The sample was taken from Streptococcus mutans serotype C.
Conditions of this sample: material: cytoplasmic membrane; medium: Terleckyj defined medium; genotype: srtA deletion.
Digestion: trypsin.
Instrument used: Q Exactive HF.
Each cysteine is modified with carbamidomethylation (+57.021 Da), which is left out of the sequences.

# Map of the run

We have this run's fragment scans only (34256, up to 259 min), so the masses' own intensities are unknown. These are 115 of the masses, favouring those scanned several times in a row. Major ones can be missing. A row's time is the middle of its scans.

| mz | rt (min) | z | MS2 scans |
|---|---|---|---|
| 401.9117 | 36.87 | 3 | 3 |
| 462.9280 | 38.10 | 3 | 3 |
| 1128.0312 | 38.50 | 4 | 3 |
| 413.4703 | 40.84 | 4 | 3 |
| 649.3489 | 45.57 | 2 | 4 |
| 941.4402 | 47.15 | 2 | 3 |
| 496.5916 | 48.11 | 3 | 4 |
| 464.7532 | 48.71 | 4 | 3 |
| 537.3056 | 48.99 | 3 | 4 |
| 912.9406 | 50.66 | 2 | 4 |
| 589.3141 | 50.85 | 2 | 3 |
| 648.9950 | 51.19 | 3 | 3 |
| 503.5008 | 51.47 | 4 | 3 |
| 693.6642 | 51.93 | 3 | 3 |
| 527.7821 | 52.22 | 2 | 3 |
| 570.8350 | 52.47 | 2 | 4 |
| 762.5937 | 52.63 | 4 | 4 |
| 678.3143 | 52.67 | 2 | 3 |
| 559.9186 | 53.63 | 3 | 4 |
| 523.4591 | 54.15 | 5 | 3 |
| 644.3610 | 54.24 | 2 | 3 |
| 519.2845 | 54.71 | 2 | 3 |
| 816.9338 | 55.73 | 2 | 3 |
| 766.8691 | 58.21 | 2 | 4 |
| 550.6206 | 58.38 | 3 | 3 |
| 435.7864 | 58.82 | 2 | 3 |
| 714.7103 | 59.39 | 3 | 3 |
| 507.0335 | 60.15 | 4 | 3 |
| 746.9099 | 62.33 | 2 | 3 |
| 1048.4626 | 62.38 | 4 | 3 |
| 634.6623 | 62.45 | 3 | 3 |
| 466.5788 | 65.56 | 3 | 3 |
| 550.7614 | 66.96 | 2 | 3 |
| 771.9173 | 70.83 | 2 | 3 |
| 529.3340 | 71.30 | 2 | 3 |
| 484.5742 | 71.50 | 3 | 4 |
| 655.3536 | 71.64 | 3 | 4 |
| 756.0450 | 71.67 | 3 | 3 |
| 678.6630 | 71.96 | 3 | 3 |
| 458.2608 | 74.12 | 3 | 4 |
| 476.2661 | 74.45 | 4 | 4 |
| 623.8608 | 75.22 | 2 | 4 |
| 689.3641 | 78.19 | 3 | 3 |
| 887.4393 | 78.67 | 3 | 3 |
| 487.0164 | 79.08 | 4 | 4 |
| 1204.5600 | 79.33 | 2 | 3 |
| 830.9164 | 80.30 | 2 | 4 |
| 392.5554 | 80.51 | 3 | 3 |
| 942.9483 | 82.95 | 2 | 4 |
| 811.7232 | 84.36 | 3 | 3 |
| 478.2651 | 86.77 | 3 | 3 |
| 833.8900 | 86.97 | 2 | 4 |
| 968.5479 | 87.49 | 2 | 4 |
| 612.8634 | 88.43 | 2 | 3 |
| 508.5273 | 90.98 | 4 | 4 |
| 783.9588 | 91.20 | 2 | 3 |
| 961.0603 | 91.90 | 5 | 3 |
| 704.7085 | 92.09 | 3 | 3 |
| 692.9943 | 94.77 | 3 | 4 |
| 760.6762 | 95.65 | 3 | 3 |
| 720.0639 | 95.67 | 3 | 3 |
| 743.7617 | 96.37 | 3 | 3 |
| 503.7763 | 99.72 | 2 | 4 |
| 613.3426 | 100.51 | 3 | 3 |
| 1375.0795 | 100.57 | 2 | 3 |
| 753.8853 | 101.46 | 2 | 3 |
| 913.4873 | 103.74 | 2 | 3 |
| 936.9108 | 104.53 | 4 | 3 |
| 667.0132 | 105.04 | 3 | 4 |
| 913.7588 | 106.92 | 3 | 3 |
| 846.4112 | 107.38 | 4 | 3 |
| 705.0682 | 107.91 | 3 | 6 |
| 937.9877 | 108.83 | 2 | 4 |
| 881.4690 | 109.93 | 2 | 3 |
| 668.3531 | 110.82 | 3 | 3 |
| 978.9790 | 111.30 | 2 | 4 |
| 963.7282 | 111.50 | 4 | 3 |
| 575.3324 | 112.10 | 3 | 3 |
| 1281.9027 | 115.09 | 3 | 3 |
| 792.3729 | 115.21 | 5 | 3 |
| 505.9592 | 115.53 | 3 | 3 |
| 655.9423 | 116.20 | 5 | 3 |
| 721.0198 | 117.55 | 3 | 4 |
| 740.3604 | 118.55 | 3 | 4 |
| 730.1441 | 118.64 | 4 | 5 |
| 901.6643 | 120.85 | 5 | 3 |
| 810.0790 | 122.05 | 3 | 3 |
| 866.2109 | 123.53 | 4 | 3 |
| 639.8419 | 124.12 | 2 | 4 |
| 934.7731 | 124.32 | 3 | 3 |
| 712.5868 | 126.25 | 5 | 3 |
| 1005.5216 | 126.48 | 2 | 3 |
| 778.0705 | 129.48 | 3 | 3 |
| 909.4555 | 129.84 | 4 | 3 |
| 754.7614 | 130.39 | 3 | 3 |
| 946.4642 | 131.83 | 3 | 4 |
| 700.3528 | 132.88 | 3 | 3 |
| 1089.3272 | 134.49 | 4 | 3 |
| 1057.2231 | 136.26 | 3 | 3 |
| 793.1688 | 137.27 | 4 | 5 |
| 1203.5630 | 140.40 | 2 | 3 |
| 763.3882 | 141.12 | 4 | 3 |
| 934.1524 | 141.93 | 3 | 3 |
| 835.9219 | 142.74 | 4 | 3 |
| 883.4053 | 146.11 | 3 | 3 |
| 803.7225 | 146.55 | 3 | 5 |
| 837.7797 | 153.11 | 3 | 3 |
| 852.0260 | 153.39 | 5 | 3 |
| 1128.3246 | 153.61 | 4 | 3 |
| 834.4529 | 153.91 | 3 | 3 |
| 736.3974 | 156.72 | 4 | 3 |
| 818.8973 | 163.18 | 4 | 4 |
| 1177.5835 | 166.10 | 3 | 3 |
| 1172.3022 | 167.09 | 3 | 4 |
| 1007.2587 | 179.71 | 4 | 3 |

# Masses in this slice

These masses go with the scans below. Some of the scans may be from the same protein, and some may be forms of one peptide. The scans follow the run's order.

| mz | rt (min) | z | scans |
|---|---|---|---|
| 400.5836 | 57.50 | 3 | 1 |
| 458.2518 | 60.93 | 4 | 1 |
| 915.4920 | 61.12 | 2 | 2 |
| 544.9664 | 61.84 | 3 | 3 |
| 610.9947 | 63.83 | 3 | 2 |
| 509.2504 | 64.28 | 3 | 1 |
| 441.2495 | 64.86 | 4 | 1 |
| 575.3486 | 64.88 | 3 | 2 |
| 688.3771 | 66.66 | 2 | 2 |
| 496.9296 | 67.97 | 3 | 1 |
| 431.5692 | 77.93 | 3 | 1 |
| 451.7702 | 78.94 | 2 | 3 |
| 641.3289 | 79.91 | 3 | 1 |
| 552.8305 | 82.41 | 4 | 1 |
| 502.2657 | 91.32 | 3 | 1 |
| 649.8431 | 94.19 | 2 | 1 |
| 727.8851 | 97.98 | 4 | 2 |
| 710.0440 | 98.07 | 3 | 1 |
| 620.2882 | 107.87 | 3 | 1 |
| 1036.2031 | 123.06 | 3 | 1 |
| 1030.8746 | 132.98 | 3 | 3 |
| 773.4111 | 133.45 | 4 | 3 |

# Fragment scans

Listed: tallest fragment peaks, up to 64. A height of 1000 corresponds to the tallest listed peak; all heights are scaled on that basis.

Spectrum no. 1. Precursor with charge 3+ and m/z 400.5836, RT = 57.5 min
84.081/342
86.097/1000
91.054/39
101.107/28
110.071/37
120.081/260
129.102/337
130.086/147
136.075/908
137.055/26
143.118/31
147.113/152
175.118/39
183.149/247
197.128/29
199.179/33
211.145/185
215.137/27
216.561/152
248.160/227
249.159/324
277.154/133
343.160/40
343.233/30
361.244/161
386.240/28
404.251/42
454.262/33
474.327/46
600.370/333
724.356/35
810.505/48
First choice: LYLPLPVKEK
Estimated probability: 99%
Annotated peaks: y1 (147.113); y3 (404.251); y7 (810.505); b2 (277.154); b5 (600.370); y1-H2O (129.102); y1-NH3 (130.086); y3-H2O (386.240); a2 (249.159); LP-CO internal (183.149); PV internal (197.128); LP internal (211.145); PVKE internal (454.262); immonium K-NH3 (84.081); immonium L/I (86.097); immonium K (101.107); immonium Y (136.075)

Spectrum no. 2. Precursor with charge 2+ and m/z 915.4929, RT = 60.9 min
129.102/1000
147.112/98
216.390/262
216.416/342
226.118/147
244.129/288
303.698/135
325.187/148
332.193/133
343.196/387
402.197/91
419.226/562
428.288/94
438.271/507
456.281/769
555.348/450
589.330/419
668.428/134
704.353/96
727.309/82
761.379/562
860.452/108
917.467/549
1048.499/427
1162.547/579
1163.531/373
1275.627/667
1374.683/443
First choice: VDKIVLNMGVGDAVSNAK
Estimated probability: 99%
Annotated peaks: y1 (147.112); y3 (332.193); y4 (419.226); y6 (589.330); y7 (704.353); y8 (761.379); y9 (860.452); y10 (917.467); y11 (1048.499); y12 (1162.547); y13 (1275.627); y14 (1374.683); b3 (343.196); b4 (456.281); b5 (555.348); b6 (668.428); y1-H2O (129.102); y4-NH3 (402.197); b3-H2O (325.187); b4-H2O (438.271); a4 (428.288); DK internal (244.129)

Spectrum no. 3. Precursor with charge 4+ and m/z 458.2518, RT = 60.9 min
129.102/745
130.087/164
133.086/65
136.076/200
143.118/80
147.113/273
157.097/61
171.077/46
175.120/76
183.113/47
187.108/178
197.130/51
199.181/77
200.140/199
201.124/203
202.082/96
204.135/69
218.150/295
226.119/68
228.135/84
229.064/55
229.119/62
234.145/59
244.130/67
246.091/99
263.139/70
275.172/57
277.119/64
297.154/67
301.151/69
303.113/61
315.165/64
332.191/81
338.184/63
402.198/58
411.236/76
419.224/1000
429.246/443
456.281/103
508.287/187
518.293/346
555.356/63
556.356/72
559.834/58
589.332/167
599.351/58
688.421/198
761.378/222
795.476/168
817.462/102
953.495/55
The same neutral mass as scan 2, in a different charge state and at about the same time. The peaks in common include scan 2's b4, y1, y3, y4, y6 and y8.
First choice: VDKIVLNMGVGDAVSNAK
Estimated probability: 99%
Annotated peaks: y1 (147.113); y2 (218.150); y3 (332.191); y4 (419.224); y5 (518.293); y6 (589.332); y8 (761.378); b4 (456.281); y1-H2O (129.102); y1-NH3 (130.087); y2-H2O (200.140); y2-NH3 (201.124); y3-NH3 (315.165); y4-NH3 (402.198); a2 (187.108); GV internal (157.097); SN internal (202.082); LN internal (228.135); DK internal (244.130); NM internal (246.091); VSN internal (301.151); NMG internal (303.113)

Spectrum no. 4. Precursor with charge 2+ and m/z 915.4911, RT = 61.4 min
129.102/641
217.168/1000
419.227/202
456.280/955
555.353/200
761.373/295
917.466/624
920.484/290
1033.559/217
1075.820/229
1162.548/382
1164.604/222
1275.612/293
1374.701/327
Same precursor as scan 2. Shared peaks include scan 2's b4, b5, y4, y8, y10, y12 and y14.
First choice: VDKIVLNMGVGDAVSNAK
Estimated probability: 90%
Annotated peaks: y4 (419.227); y8 (761.373); y10 (917.466); y12 (1162.548); y14 (1374.701); b4 (456.280); b5 (555.353); y1-H2O (129.102)

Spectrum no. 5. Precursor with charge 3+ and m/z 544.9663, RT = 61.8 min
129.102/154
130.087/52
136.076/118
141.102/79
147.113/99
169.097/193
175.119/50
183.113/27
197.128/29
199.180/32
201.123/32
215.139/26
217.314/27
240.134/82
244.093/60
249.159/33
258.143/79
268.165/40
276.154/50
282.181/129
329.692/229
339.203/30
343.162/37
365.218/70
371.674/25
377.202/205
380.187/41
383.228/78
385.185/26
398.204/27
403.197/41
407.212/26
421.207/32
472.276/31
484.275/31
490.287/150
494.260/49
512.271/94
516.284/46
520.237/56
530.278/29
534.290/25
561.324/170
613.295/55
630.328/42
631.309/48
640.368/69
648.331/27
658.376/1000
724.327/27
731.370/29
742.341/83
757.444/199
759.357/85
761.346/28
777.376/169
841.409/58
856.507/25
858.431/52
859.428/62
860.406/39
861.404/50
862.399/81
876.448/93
First choice: EKYLNEVVPALTEK
Estimated probability: 99%
Annotated peaks: y1 (147.113); y2 (276.154); y3 (377.202); y4 (490.287); y5 (561.324); y6 (658.376); y6^2 (329.692); y7 (757.444); y8 (856.507); b2 (258.143); b3 (421.207); b4 (534.290); b5 (648.331); b6 (777.376); b7 (876.448); y1-H2O (129.102); y1-NH3 (130.087); y4-H2O (472.276); y6-H2O (640.368); y9-H2O^2 (484.275); b2-H2O (240.134); b3-H2O (403.197); b4-H2O (516.284); b5-H2O (630.328); b5-NH3 (631.309); b6-H2O (759.357); b6-H2O^2 (380.187); b7-H2O (858.431); b7-NH3 (859.428); PA-CO internal (141.102); PA internal (169.097); VP internal (197.128); LT internal (215.139); NE internal (244.093); VPA internal (268.165); PAL internal (282.181); NEV internal (343.162); PALT internal (383.228); PALTE internal (512.271); YLNE internal (520.237); immonium Y (136.076)

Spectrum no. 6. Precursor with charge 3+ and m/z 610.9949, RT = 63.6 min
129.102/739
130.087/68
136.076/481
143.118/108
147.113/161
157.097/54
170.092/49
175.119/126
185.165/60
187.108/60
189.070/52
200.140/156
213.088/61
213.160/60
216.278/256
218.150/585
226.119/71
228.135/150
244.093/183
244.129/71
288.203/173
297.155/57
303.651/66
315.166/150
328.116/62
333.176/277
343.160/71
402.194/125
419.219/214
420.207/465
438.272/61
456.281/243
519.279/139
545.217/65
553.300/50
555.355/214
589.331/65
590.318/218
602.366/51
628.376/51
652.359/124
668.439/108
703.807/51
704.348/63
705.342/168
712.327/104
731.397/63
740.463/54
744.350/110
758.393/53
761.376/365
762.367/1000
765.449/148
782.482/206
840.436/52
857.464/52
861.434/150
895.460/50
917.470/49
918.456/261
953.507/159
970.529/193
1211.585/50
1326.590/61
Against scan 3, the neutral mass is about 0.98 Da heavier. The peaks in common include that scan's b4, y1 and y2. Shifted by that mass: that scan's y3 to 333.176, y4 to 420.207, y5 to 519.279, y6 to 590.318, y8 to 762.367.
First choice: VDKIVLNMGVGDAVSN(+0.98)AK
Estimated probability: 99%
Annotated peaks: y1 (147.113); y2 (218.150); y3 (333.176); y4 (420.207); y5 (519.279); y6 (590.318); y7 (705.342); y8 (762.367); y9 (861.434); y10 (918.456); b4 (456.281); b5 (555.355); b6 (668.439); b7 (782.482); b9 (970.529); y1-H2O (129.102); y1-NH3 (130.087); y2-H2O (200.140); y3-H2O (315.166); y4-H2O (402.194); y8-H2O (744.350); b4-H2O (438.272); b7-NH3 (765.449); b9-NH3 (953.507); a2 (187.108); GV internal (157.097); IV-CO internal (185.165); MG internal (189.070); IV internal (213.160); LN internal (228.135); GDA internal (244.093); DK internal (244.129); VGDA internal (343.160)

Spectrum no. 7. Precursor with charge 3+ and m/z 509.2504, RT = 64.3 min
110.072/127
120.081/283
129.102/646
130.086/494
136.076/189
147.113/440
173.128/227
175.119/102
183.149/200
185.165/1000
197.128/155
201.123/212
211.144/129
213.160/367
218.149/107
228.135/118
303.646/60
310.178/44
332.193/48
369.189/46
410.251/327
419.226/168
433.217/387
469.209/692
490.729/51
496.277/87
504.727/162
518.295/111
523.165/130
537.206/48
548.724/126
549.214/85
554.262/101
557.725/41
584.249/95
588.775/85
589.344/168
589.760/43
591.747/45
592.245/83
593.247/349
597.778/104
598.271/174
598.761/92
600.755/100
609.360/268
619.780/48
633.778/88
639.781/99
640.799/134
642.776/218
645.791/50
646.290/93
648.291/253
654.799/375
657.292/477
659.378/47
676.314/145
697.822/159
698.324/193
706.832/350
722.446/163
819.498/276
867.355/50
Relative to scan 2, this peptide measures about 304.24 Da lighter. Recurring here: that scan's y1, y3 and y4.
First choice: IVLNMGVGDAVSNAK and a calcium ion in place of two protons (+37.947 Da), position not fixed by the fragments
Estimated probability: 90%
Annotated peaks: y1 (147.113); y2 (218.149); y3 (332.193); y4 (419.226); y5 (518.295); y12^2 (600.755); y13^2 (657.292); y14^2 (706.832); b2 (213.160); y1-H2O (129.102); y1-NH3 (130.086); y2-NH3 (201.123); y10-H2O^2 (469.209); y12-H2O^2 (591.747); y12-NH3^2 (592.245); y13-H2O^2 (648.291); y14-H2O^2 (697.822); y14-NH3^2 (698.324); a2 (185.165); LN internal (228.135)

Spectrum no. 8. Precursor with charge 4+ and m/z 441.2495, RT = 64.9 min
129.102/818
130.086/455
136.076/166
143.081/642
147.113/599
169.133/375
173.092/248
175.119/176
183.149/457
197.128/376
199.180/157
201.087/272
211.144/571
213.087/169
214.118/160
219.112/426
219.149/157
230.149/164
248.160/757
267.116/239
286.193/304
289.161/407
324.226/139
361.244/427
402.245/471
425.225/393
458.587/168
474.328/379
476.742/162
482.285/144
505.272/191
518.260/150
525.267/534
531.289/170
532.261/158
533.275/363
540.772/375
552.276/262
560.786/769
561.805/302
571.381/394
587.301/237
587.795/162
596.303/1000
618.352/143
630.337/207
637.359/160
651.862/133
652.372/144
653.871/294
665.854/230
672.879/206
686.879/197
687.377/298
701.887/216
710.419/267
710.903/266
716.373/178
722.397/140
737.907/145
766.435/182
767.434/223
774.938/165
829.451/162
First choice: unidentified

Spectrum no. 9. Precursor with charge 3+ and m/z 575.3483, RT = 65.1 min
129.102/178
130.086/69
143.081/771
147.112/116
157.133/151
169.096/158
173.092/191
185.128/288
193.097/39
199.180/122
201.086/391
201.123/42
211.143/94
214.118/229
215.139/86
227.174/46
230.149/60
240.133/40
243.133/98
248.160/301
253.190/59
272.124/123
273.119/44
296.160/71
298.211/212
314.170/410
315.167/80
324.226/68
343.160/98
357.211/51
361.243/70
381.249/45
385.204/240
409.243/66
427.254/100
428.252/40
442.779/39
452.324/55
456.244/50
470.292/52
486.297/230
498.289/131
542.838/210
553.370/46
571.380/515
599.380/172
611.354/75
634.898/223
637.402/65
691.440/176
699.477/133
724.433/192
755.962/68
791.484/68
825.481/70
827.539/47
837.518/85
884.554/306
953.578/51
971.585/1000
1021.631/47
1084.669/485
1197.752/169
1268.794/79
First choice: AAAELALISGQKPLITK
Estimated probability: 99%
Annotated peaks: y1 (147.112); y2 (248.160); y3 (361.243); y5 (571.380); y6 (699.477); y7 (827.539); y8 (884.554); y8^2 (442.779); y9 (971.585); y9^2 (486.297); y10 (1084.669); y10^2 (542.838); y11 (1197.752); y11^2 (599.380); y12 (1268.794); y12^2 (634.898); y13^2 (691.440); y14^2 (755.962); y15^2 (791.484); b2 (143.081); b3 (214.118); b4 (343.160); b5 (456.244); y1-H2O (129.102); y1-NH3 (130.086); y2-H2O (230.149); y5-H2O (553.370); y9-H2O (953.578); a4 (315.167); a5 (428.252); LA-CO internal (157.133); AE-CO internal (173.092); LA internal (185.128); LI-CO internal (199.180); AE internal (201.086); IS internal (201.123); PL internal (211.143); IT internal (215.139); LI internal (227.174); EL internal (243.133); AAE internal (272.124); SGQ internal (273.119); AEL-H2O internal (296.160); LAL internal (298.211); AEL internal (314.170); PLI internal (324.226); AAEL internal (385.204); ELAL internal (427.254); KPLI internal (452.324)

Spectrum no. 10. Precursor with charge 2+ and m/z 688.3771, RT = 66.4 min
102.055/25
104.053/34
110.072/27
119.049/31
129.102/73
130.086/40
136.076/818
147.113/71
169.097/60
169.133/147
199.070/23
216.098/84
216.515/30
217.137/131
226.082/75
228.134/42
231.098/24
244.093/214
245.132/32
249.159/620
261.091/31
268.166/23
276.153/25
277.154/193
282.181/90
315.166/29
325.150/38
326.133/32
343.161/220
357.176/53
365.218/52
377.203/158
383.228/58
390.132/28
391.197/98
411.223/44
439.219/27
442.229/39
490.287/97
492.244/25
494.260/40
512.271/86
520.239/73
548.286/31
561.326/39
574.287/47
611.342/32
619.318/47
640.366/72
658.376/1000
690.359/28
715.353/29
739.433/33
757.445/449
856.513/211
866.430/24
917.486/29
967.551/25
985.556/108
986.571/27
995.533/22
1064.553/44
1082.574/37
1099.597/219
Relative to scan 5, this peptide measures about 257.14 Da lighter. Recurring here: that scan's y1, y2, y3, y4, y5, y6, y7 and y8. Shifted by that mass: scan 5's b4 to 277.154 (b2 here), b5 to 391.197 (b3 here), b6 to 520.239 (b4 here).
First choice: YLNEVVPALTEK
Estimated probability: 99%
Annotated peaks: y1 (147.113); y2 (276.153); y3 (377.203); y4 (490.287); y5 (561.326); y6 (658.376); y7 (757.445); y8 (856.513); y9 (985.556); y10 (1099.597); b2 (277.154); b3 (391.197); b4 (520.239); y1-H2O (129.102); y1-NH3 (130.086); y6-H2O (640.366); y7-H2O (739.433); y9-H2O (967.551); a2 (249.159); a4 (492.244); PA internal (169.097); NE-CO internal (216.098); NE-H2O internal (226.082); LN internal (228.134); TE internal (231.098); NE internal (244.093); VPA internal (268.166); PAL internal (282.181); NEV-H2O internal (325.150); NEV internal (343.161); LNE internal (357.176); PALT internal (383.228); NEVV internal (442.229); PALTE internal (512.271); immonium E (102.055); immonium Y (136.076)
Looks chimeric with: IMEEMGGGGHFNLAACQLK [z=3] - b2 (245.132); y4 (548.286); y6 (690.359); y8 (917.486); y9 (1064.553)

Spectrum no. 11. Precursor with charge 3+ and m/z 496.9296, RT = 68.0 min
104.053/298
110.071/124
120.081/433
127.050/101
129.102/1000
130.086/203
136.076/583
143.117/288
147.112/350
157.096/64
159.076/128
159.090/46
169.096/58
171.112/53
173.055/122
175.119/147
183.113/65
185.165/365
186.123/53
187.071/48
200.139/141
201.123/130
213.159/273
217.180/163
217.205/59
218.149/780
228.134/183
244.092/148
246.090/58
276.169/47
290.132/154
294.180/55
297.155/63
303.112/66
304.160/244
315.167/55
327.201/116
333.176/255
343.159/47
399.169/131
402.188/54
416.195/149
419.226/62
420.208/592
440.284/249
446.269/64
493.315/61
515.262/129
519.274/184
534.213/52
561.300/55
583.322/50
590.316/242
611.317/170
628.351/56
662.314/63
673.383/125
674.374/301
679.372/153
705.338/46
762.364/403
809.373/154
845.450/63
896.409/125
Compared with scan 6, this peptide measures about 342.20 Da lighter. Shared peaks include that scan's y1, y2, y3, y4, y5, y6, y7 and y8. Moved by the same mass: scan 6's b5 to 213.159 (b2 here), b7 to 440.284 (b4 here).
First choice: IVLNMGVGDAVSN(+0.98)AK
Estimated probability: 99%
Annotated peaks: y1 (147.112); y2 (218.149); y3 (333.176); y4 (420.208); y5 (519.274); y6 (590.316); y7 (705.338); y8 (762.364); b2 (213.159); b4 (440.284); b6 (628.351); y1-H2O (129.102); y1-NH3 (130.086); y2-H2O (200.139); y2-NH3 (201.123); y3-H2O (315.167); b6-NH3 (611.317); a2 (185.165); AV-CO internal (143.117); GV internal (157.096); DA-CO internal (159.076); AV internal (171.112); GD internal (173.055); DA internal (187.071); LN internal (228.134); GDA internal (244.092); NM internal (246.090); NMG internal (303.112); VLN internal (327.201); VGDA internal (343.159); LNMG internal (416.195); immonium M (104.053)

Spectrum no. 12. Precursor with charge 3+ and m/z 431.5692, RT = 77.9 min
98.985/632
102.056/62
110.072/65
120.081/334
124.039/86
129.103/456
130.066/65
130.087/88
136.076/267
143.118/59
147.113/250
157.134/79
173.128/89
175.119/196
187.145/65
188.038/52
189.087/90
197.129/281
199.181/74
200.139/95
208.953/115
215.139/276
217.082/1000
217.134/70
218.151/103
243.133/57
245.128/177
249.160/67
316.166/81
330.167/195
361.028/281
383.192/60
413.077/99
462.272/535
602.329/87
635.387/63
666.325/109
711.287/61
First choice: ELLTGLGM(+15.99)PFAK
Estimated probability: 90%
Annotated peaks: y1 (147.113); y2 (218.151); y4 (462.272); y6 (666.325); b2 (243.133); y1-H2O (129.103); y1-NH3 (130.087); y2-H2O (200.139); y6-CH4SO (602.329); a1 (102.056); a2 (215.139); PFA internal (316.166); immonium F (120.081)

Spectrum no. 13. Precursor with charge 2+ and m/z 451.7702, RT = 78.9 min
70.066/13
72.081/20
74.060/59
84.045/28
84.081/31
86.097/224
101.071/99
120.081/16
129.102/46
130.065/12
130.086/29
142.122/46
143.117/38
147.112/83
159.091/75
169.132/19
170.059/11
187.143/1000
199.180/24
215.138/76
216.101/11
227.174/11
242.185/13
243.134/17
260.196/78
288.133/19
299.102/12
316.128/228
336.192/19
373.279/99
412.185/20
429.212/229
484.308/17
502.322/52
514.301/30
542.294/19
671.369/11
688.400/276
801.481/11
First choice: TIWELIK
Estimated probability: 99%
Annotated peaks: y1 (147.112); y2 (260.196); y3 (373.279); y4 (502.322); y5 (688.400); y6 (801.481); b2 (215.138); y1-H2O (129.102); y1-NH3 (130.086); y2-H2O (242.185); y4-H2O (484.308); y5-NH3 (671.369); y5-NH3^2 (336.192); a1 (74.060); a2 (187.143); LI-CO internal (199.180); LI internal (227.174); EL internal (243.134); WE-CO internal (288.133); WE internal (316.128); IWE internal (429.212); IWEL internal (542.294); immonium E-H2O (84.045); immonium K-NH3 (84.081); immonium L/I (86.097); immonium W (159.091)

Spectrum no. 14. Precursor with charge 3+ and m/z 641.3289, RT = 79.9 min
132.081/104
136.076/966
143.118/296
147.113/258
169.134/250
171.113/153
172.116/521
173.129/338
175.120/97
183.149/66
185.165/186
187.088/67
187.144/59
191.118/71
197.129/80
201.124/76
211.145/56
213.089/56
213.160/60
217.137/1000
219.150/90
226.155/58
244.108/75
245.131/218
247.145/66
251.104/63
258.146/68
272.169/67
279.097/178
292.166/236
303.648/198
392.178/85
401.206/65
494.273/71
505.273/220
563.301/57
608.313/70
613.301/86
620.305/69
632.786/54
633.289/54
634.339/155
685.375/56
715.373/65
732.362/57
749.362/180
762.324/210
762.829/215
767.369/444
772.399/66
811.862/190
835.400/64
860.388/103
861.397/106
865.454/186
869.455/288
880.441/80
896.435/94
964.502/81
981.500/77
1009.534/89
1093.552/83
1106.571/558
First choice: unassigned
A peptide near this m/z would explain some peaks: MLYNYKPIFDATSVEK [z=3] - y1 (147.113); b2 (245.131); y5 (563.301); y6 (634.339); y7 (749.362); y8 (896.435); y10 (1106.571)

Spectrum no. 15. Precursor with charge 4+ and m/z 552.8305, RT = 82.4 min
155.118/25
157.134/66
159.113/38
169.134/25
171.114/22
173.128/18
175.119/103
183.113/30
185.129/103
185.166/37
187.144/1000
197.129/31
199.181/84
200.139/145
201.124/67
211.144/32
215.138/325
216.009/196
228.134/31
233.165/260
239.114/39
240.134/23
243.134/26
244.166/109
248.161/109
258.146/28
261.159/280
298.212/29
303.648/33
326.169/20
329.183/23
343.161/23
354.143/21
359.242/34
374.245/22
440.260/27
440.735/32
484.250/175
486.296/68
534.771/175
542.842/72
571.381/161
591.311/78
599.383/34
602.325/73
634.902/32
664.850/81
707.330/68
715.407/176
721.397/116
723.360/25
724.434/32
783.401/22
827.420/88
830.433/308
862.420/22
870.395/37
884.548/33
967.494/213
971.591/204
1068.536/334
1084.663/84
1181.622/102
Compared with scan 9, the neutral mass is about 484.27 Da heavier. Shared peaks include scan 9's y5, y8, y9, y9^2, y10, y10^2, y11^2 and y12^2. Moved by the same mass: scan 9's b4 to 827.420 (b8 here).
First choice: NLEKAAAELALISGQKPLITK
Estimated probability: 90%
Annotated peaks: y2 (248.161); y5 (571.381); y8 (884.548); y9 (971.591); y9^2 (486.296); y10 (1084.663); y10^2 (542.842); y11^2 (599.383); y12^2 (634.902); b2 (228.134); b8 (827.420); a2 (200.139); a3 (329.183)
Looks chimeric with: TIIFITHDLNEALR [z=3] - y1 (175.119); b2 (215.138); y3 (359.242); y5 (602.325); y6 (715.407); y7 (830.433); y8 (967.494); y9 (1068.536); y10 (1181.622)

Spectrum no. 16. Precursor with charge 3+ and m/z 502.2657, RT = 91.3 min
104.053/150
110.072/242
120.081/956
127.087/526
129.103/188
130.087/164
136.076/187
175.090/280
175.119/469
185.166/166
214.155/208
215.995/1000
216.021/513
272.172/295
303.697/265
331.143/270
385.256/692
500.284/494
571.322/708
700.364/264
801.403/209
First choice: AMQIFLTEADLPR
Estimated probability: 99%
Annotated peaks: y1 (175.119); y2 (272.172); y3 (385.256); y4 (500.284); y5 (571.322); y6 (700.364); b3 (331.143); a2 (175.090); immonium M (104.053); immonium F (120.081)

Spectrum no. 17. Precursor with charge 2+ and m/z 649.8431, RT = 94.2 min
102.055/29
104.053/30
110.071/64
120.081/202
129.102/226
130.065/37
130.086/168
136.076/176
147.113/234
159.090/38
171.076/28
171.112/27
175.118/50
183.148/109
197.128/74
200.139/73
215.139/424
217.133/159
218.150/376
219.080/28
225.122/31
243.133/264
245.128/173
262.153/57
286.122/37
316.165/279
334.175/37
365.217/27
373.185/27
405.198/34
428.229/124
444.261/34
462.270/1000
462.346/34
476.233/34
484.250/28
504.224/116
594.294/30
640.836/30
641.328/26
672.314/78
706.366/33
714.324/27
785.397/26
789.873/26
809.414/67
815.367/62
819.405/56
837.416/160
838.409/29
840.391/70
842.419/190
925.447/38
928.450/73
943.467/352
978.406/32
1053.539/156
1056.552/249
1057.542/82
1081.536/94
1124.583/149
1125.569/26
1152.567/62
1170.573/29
First choice: unassigned

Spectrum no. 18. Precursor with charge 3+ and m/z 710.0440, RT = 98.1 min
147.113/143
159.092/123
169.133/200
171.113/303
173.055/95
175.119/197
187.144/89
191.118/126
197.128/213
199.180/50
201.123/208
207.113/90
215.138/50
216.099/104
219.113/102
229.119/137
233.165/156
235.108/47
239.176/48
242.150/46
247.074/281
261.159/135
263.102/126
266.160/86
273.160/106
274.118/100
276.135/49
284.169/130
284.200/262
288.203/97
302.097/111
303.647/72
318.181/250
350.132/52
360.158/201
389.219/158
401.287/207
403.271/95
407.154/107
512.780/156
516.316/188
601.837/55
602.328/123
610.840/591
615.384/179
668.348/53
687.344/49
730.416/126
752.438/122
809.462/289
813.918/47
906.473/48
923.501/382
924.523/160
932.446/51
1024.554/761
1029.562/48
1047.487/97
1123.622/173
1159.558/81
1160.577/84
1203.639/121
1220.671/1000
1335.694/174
First choice: IGLFAGSFDPVTNGHVDIIR
Estimated probability: 99%
Annotated peaks: y1 (175.119); y2 (288.203); y3 (401.287); y4 (516.316); y5 (615.384); y6 (752.438); y7 (809.462); y8 (923.501); y9 (1024.554); y9^2 (512.780); y10 (1123.622); y11 (1220.671); y11^2 (610.840); y12 (1335.694); y12^2 (668.348); y15^2 (813.918); b2 (171.113); b3 (284.200); y8-NH3 (906.473); y11-NH3 (1203.639); y11-H2O^2 (601.837); y11-NH3^2 (602.328); PV-CO internal (169.133); FA-CO internal (191.118); PV internal (197.128); VT internal (201.123); SF-CO internal (207.113); TN internal (216.099); FA internal (219.113); DI internal (229.119); LF-CO internal (233.165); SF internal (235.108); LF internal (261.159); FD internal (263.102); FAG internal (276.135); GLF internal (318.181); SFD internal (350.132); GLFA internal (389.219); GSFD internal (407.154)

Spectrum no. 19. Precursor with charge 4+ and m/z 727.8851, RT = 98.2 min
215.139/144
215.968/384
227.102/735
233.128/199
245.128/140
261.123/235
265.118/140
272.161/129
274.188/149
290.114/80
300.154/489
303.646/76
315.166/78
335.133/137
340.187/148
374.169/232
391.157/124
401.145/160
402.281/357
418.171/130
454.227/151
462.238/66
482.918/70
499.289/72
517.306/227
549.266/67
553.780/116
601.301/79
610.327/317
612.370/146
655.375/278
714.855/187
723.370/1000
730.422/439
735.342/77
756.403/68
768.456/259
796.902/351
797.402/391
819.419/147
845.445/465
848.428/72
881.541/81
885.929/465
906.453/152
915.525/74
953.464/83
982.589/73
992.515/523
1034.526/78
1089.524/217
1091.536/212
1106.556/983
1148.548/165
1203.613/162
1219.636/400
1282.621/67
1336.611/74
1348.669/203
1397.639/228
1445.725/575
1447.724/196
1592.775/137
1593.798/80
First choice: GNYTLGVKEQLIFPEINFDNVDKVR
Estimated probability: 99%
Annotated peaks: y2 (274.188); y3 (402.281); y4 (517.306); y6 (730.422); y7 (845.445); y8 (992.515); y9 (1106.556); y9^2 (553.780); y10 (1219.636); y10^2 (610.327); y11 (1348.669); y12 (1445.725); y12^2 (723.370); y13^2 (796.902); b3 (335.133); b5 (549.266); y9-NH3 (1089.524); y12-NH3^2 (714.855); b4-H2O (418.171); TL internal (215.139); PE internal (227.102); FP internal (245.128); YT internal (265.118); TLG internal (272.161); PEI internal (340.187); FPE internal (374.169); PEIN internal (454.227); KEQL internal (499.289); y13^2 13C (797.402)

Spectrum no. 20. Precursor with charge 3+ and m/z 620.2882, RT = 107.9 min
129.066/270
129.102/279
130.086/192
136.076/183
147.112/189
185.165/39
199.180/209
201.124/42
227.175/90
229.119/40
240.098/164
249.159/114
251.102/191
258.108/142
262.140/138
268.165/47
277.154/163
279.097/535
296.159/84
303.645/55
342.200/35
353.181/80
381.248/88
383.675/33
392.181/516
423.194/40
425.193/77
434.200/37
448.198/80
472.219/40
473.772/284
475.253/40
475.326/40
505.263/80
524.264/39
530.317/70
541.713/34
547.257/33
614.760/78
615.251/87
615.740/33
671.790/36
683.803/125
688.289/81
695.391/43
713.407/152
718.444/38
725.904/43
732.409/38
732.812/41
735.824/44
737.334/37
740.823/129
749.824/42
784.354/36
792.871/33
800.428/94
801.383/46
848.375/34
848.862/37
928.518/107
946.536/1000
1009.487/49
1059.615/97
First choice: EQLIFPEINFDNVDK plus a calcium ion in place of two protons (+37.947 Da), site not determined
Estimated probability: 90%
Annotated peaks: y1 (147.112); y2 (262.140); y4 (475.253); y6 (737.334); y10^2 (614.760); y11^2 (688.289); y13^2 (801.383); b2 (258.108); y1-H2O (129.102); y1-NH3 (130.086); y12-H2O^2 (735.824); y13-NH3^2 (792.871); b2-H2O (240.098); b3-H2O (353.181)

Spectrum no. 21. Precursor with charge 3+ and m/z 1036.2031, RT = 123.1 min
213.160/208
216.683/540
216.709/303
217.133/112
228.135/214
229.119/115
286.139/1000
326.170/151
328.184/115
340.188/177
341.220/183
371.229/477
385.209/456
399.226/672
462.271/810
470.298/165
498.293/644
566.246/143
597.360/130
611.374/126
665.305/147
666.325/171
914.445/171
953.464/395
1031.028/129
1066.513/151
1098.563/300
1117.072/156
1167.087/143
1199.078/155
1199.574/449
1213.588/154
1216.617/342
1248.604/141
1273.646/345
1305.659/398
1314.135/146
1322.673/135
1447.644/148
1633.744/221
First choice: GLDIVIVTTANTDEESRELLTGLGM(+15.99)PFAK
Estimated probability: 90%
Annotated peaks: y4 (462.271); y6 (666.325); y22^2 (1199.078); y23^2 (1248.604); b3 (286.139); b4 (399.226); b5 (498.293); b6 (611.374); y22-CH4SO^2 (1167.087); y23-CH4SO^2 (1216.617); a4 (371.229); a5 (470.298); GLG internal (228.135); DIV internal (328.184)

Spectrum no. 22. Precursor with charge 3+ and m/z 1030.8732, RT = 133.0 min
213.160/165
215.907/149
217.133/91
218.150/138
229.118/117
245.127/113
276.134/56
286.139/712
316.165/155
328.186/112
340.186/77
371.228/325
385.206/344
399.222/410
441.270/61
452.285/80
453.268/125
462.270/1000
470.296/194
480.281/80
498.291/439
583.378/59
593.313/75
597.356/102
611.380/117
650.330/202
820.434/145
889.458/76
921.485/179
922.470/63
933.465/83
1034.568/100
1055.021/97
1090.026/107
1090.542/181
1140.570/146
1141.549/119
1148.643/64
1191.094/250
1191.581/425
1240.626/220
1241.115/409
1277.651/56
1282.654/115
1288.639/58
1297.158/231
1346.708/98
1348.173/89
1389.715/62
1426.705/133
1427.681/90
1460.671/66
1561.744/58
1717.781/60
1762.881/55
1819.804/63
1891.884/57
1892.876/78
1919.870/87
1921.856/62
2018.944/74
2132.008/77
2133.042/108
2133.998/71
Compared with scan 21, this peptide measures about 15.99 Da lighter. Shared peaks include scan 21's b3, b4, b5, b6 and y4. Shifted by that mass, divided by the ion's charge: that scan's y6 to 650.330, y22^2 to 1191.094, y23^2 to 1240.626.
First choice: GLDIVIVTTANTDEESRELLTGLGMPFAK
Estimated probability: 99%
Annotated peaks: y2 (218.150); y4 (462.270); y5 (593.313); y6 (650.330); y8 (820.434); y9 (921.485); y10 (1034.568); y16^2 (889.458); y20^2 (1090.026); y21^2 (1140.570); y22^2 (1191.094); y23^2 (1240.626); y24^2 (1297.158); y25^2 (1346.708); b3 (286.139); b4 (399.222); b5 (498.291); b6 (611.380); y24-NH3^2 (1288.639); b5-H2O (480.281); a4 (371.228); a5 (470.296); a6 (583.378); IV internal (213.160); PF-CO internal (217.133); LD internal (229.118); PF internal (245.127); PFA internal (316.165); DIV internal (328.186); LDIV internal (441.270)

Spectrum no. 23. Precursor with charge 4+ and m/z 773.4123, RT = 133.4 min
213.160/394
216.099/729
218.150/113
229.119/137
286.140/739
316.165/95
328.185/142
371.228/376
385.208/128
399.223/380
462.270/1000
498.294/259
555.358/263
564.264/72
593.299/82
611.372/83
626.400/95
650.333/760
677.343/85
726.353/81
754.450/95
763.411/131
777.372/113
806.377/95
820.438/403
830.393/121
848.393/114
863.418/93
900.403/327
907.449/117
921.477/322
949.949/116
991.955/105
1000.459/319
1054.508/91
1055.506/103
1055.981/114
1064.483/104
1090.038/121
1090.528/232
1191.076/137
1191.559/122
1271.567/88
The same neutral mass as scan 22, at another charge and at about the same time. Shared peaks include scan 22's b6, y2, y4, y6, y8, y9, y20^2 and y22^2.
First choice: GLDIVIVTTANTDEESRELLTGLGMPFAK
Estimated probability: 90%
Annotated peaks: y2 (218.150); y4 (462.270); y6 (650.333); y7 (763.411); y8 (820.438); y9 (921.477); y16^3 (593.299); y19^2 (1054.508); y20^2 (1090.038); y22^2 (1191.076); b3 (286.140); b4 (399.223); b5 (498.294); b6 (611.372); a4 (371.228); IV internal (213.160); NT internal (216.099); LD internal (229.119); PFA internal (316.165); DIV internal (328.185)

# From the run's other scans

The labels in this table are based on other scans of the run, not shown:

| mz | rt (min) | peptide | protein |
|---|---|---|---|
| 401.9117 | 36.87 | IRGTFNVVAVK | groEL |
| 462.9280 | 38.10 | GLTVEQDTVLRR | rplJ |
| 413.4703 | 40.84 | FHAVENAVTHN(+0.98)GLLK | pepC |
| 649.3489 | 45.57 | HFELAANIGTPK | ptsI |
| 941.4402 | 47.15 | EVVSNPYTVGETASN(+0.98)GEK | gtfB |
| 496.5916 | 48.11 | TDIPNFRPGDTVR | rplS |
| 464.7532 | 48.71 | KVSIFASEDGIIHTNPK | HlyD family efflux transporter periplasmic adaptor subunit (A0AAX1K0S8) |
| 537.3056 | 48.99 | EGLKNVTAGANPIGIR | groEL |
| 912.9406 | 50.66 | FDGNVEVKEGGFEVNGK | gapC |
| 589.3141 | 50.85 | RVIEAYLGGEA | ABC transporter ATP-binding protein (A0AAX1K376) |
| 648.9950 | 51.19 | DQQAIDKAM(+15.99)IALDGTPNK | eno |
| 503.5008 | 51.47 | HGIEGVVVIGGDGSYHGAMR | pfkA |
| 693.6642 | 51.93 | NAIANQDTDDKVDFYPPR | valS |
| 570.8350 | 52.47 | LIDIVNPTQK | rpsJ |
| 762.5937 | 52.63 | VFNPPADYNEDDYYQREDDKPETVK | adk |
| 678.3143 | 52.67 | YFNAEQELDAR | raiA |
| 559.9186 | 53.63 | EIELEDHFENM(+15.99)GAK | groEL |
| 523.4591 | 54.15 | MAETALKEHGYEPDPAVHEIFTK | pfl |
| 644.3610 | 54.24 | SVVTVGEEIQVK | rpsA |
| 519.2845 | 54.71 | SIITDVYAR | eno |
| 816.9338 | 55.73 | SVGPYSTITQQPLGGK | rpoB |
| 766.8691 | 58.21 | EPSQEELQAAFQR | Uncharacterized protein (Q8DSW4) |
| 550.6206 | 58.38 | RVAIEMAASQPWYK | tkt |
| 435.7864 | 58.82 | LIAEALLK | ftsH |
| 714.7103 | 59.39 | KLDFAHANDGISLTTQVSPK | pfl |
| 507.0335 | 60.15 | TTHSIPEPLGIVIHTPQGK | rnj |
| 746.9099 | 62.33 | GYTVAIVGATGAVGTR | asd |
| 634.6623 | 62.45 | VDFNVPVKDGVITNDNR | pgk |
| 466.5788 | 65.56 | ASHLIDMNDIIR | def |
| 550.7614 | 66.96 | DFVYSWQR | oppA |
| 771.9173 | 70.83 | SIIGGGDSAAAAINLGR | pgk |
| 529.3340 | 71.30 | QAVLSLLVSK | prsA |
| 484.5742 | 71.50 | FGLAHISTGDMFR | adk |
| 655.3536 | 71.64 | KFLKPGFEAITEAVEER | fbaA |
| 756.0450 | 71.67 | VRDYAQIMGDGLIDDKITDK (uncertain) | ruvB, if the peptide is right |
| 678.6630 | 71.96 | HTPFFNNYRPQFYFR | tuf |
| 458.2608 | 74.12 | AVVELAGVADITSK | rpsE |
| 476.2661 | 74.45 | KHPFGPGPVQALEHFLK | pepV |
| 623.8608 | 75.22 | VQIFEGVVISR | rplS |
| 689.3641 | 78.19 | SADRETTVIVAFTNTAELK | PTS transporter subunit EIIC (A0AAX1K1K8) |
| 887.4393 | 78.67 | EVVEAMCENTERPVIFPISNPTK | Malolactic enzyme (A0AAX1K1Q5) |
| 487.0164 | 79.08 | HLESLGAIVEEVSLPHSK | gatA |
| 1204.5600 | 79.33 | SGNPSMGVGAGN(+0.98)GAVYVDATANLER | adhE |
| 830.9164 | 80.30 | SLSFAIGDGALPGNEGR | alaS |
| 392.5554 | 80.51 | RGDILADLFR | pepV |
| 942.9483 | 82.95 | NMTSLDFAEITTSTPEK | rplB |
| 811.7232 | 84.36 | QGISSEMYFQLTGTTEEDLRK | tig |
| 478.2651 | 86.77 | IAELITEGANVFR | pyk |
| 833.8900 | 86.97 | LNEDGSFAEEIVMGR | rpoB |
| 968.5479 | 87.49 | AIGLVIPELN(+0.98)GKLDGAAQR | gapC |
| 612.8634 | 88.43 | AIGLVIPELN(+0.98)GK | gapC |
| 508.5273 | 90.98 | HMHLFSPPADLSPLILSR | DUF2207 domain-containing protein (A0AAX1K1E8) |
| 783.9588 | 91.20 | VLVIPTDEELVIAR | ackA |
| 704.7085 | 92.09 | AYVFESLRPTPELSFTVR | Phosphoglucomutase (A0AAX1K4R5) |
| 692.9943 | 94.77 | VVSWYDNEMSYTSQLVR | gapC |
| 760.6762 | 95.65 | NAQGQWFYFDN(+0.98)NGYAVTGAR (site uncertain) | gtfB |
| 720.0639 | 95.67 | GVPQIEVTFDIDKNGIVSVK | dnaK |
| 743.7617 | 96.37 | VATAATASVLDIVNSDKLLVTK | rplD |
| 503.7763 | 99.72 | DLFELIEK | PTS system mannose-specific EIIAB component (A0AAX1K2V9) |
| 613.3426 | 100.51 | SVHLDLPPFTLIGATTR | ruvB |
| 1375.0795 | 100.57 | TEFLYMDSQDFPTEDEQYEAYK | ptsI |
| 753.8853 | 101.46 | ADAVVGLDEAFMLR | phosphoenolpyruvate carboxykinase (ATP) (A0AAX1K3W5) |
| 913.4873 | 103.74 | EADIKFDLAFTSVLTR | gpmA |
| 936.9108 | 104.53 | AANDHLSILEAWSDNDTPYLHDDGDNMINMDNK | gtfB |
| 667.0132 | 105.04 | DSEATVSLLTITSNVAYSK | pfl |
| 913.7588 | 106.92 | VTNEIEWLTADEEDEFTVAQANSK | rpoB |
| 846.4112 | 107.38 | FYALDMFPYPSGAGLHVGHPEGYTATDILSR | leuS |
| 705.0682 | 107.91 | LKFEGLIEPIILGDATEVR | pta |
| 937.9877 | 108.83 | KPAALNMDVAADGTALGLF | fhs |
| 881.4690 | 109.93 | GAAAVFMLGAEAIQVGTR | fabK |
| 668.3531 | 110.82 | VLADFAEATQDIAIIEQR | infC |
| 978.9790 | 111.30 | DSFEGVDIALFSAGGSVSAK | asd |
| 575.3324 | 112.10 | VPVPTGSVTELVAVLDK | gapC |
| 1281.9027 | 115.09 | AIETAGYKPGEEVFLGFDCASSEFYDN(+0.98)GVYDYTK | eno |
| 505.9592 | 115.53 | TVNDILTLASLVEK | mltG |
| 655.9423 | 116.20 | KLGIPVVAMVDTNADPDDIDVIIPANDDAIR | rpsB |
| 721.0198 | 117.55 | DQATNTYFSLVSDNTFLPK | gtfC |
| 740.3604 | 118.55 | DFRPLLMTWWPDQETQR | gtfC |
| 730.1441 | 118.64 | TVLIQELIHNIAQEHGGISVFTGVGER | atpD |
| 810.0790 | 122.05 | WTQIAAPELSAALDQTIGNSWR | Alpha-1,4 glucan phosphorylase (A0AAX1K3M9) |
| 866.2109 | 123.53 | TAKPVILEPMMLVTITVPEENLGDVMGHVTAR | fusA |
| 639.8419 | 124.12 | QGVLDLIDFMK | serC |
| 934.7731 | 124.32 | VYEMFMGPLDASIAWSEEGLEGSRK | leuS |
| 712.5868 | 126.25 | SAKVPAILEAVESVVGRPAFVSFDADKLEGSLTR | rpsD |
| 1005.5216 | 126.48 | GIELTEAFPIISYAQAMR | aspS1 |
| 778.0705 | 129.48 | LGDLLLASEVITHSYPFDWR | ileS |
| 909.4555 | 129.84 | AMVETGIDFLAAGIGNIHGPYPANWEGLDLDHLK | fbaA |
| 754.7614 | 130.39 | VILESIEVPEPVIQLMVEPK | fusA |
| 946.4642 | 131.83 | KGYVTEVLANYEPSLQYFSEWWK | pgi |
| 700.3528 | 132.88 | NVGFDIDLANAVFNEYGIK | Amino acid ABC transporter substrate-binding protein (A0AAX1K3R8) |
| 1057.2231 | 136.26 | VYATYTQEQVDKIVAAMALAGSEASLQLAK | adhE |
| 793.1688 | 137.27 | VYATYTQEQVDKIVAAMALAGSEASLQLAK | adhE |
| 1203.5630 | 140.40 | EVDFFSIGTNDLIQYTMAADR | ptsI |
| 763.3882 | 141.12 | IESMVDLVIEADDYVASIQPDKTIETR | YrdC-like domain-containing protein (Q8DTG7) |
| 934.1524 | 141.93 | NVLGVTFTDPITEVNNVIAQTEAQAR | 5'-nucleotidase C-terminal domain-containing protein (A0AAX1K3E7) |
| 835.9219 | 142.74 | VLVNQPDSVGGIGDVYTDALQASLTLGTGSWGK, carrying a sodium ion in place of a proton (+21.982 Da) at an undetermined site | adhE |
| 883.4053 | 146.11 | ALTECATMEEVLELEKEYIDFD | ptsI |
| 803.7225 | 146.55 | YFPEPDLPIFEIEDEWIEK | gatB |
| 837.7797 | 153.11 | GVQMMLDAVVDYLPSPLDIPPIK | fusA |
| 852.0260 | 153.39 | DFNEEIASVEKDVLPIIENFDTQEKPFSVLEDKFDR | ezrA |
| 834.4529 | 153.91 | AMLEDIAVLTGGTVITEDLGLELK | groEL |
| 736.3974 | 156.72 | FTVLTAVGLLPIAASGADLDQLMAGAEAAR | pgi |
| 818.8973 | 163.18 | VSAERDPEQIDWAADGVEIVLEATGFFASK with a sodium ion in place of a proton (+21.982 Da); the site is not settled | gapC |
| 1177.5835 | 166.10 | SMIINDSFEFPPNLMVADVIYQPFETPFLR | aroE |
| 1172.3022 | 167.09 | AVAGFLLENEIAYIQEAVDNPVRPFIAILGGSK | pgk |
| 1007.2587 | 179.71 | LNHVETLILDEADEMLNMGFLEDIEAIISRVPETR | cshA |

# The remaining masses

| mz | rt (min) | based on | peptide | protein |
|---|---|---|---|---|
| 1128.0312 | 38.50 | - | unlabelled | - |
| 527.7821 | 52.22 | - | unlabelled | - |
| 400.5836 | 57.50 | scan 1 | LYLPLPVKEK | ABC transporter permease (A0AAX1K451) |
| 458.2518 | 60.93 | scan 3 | VDKIVLNMGVGDAVSNAK | rplE |
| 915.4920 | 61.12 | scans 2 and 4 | VDKIVLNMGVGDAVSNAK | rplE |
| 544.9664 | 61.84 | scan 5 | EKYLNEVVPALTEK | rplE |
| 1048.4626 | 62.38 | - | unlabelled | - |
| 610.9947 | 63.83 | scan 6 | VDKIVLNMGVGDAVSN(+0.98)AK | rplE |
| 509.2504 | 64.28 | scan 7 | IVLNMGVGDAVSNAK and a calcium ion in place of two protons (+37.947 Da), position not fixed by the fragments | rplE |
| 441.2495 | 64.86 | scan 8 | unlabelled | - |
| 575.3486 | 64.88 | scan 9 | AAAELALISGQKPLITK | rplE |
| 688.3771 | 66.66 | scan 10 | YLNEVVPALTEK | rplE |
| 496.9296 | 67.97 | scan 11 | IVLNMGVGDAVSN(+0.98)AK | rplE |
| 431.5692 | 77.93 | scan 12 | ELLTGLGM(+15.99)PFAK | rplE |
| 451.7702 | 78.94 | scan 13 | TIWELIK | ABC transporter permease (A0AAX1K451) |
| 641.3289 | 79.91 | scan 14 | unlabelled | - |
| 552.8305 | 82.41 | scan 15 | NLEKAAAELALISGQKPLITK | rplE |
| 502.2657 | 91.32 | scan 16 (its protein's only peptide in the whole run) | AMQIFLTEADLPR | DNA alkylation repair protein (A0AAX1K566) (rests on one peptide) |
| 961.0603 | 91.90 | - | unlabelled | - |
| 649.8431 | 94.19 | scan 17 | unlabelled | - |
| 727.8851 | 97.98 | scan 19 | GNYTLGVKEQLIFPEINFDNVDKVR | rplE |
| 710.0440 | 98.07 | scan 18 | IGLFAGSFDPVTNGHVDIIR | coaD |
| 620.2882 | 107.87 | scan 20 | EQLIFPEINFDNVDK with a calcium ion in place of two protons (+37.947 Da) (unlocalised) | rplE |
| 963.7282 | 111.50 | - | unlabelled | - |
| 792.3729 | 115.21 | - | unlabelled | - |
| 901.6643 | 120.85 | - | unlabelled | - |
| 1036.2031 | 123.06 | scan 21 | GLDIVIVTTANTDEESRELLTGLGM(+15.99)PFAK | rplE |
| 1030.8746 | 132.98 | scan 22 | GLDIVIVTTANTDEESRELLTGLGMPFAK | rplE |
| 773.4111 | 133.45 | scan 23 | GLDIVIVTTANTDEESRELLTGLGMPFAK | rplE |
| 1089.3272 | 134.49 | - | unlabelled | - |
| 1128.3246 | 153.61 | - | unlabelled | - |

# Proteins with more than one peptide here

- Scans 1 and 13: 2 peptides of ABC transporter permease (IGS65_003030, A0AAX1K451). These scans cover residues 5-11 and 105-114 of its 535 residues.
- Scans 2, 3, 4, 5, 6, 7, 9, 10, 11, 12, 15, 19, 20, 21, 22 and 23: 10 peptides of Large ribosomal subunit protein uL5 (rplE, Q8DS25). These scans cover residues 7-20, 32-70 and 127-180 of its 180 residues.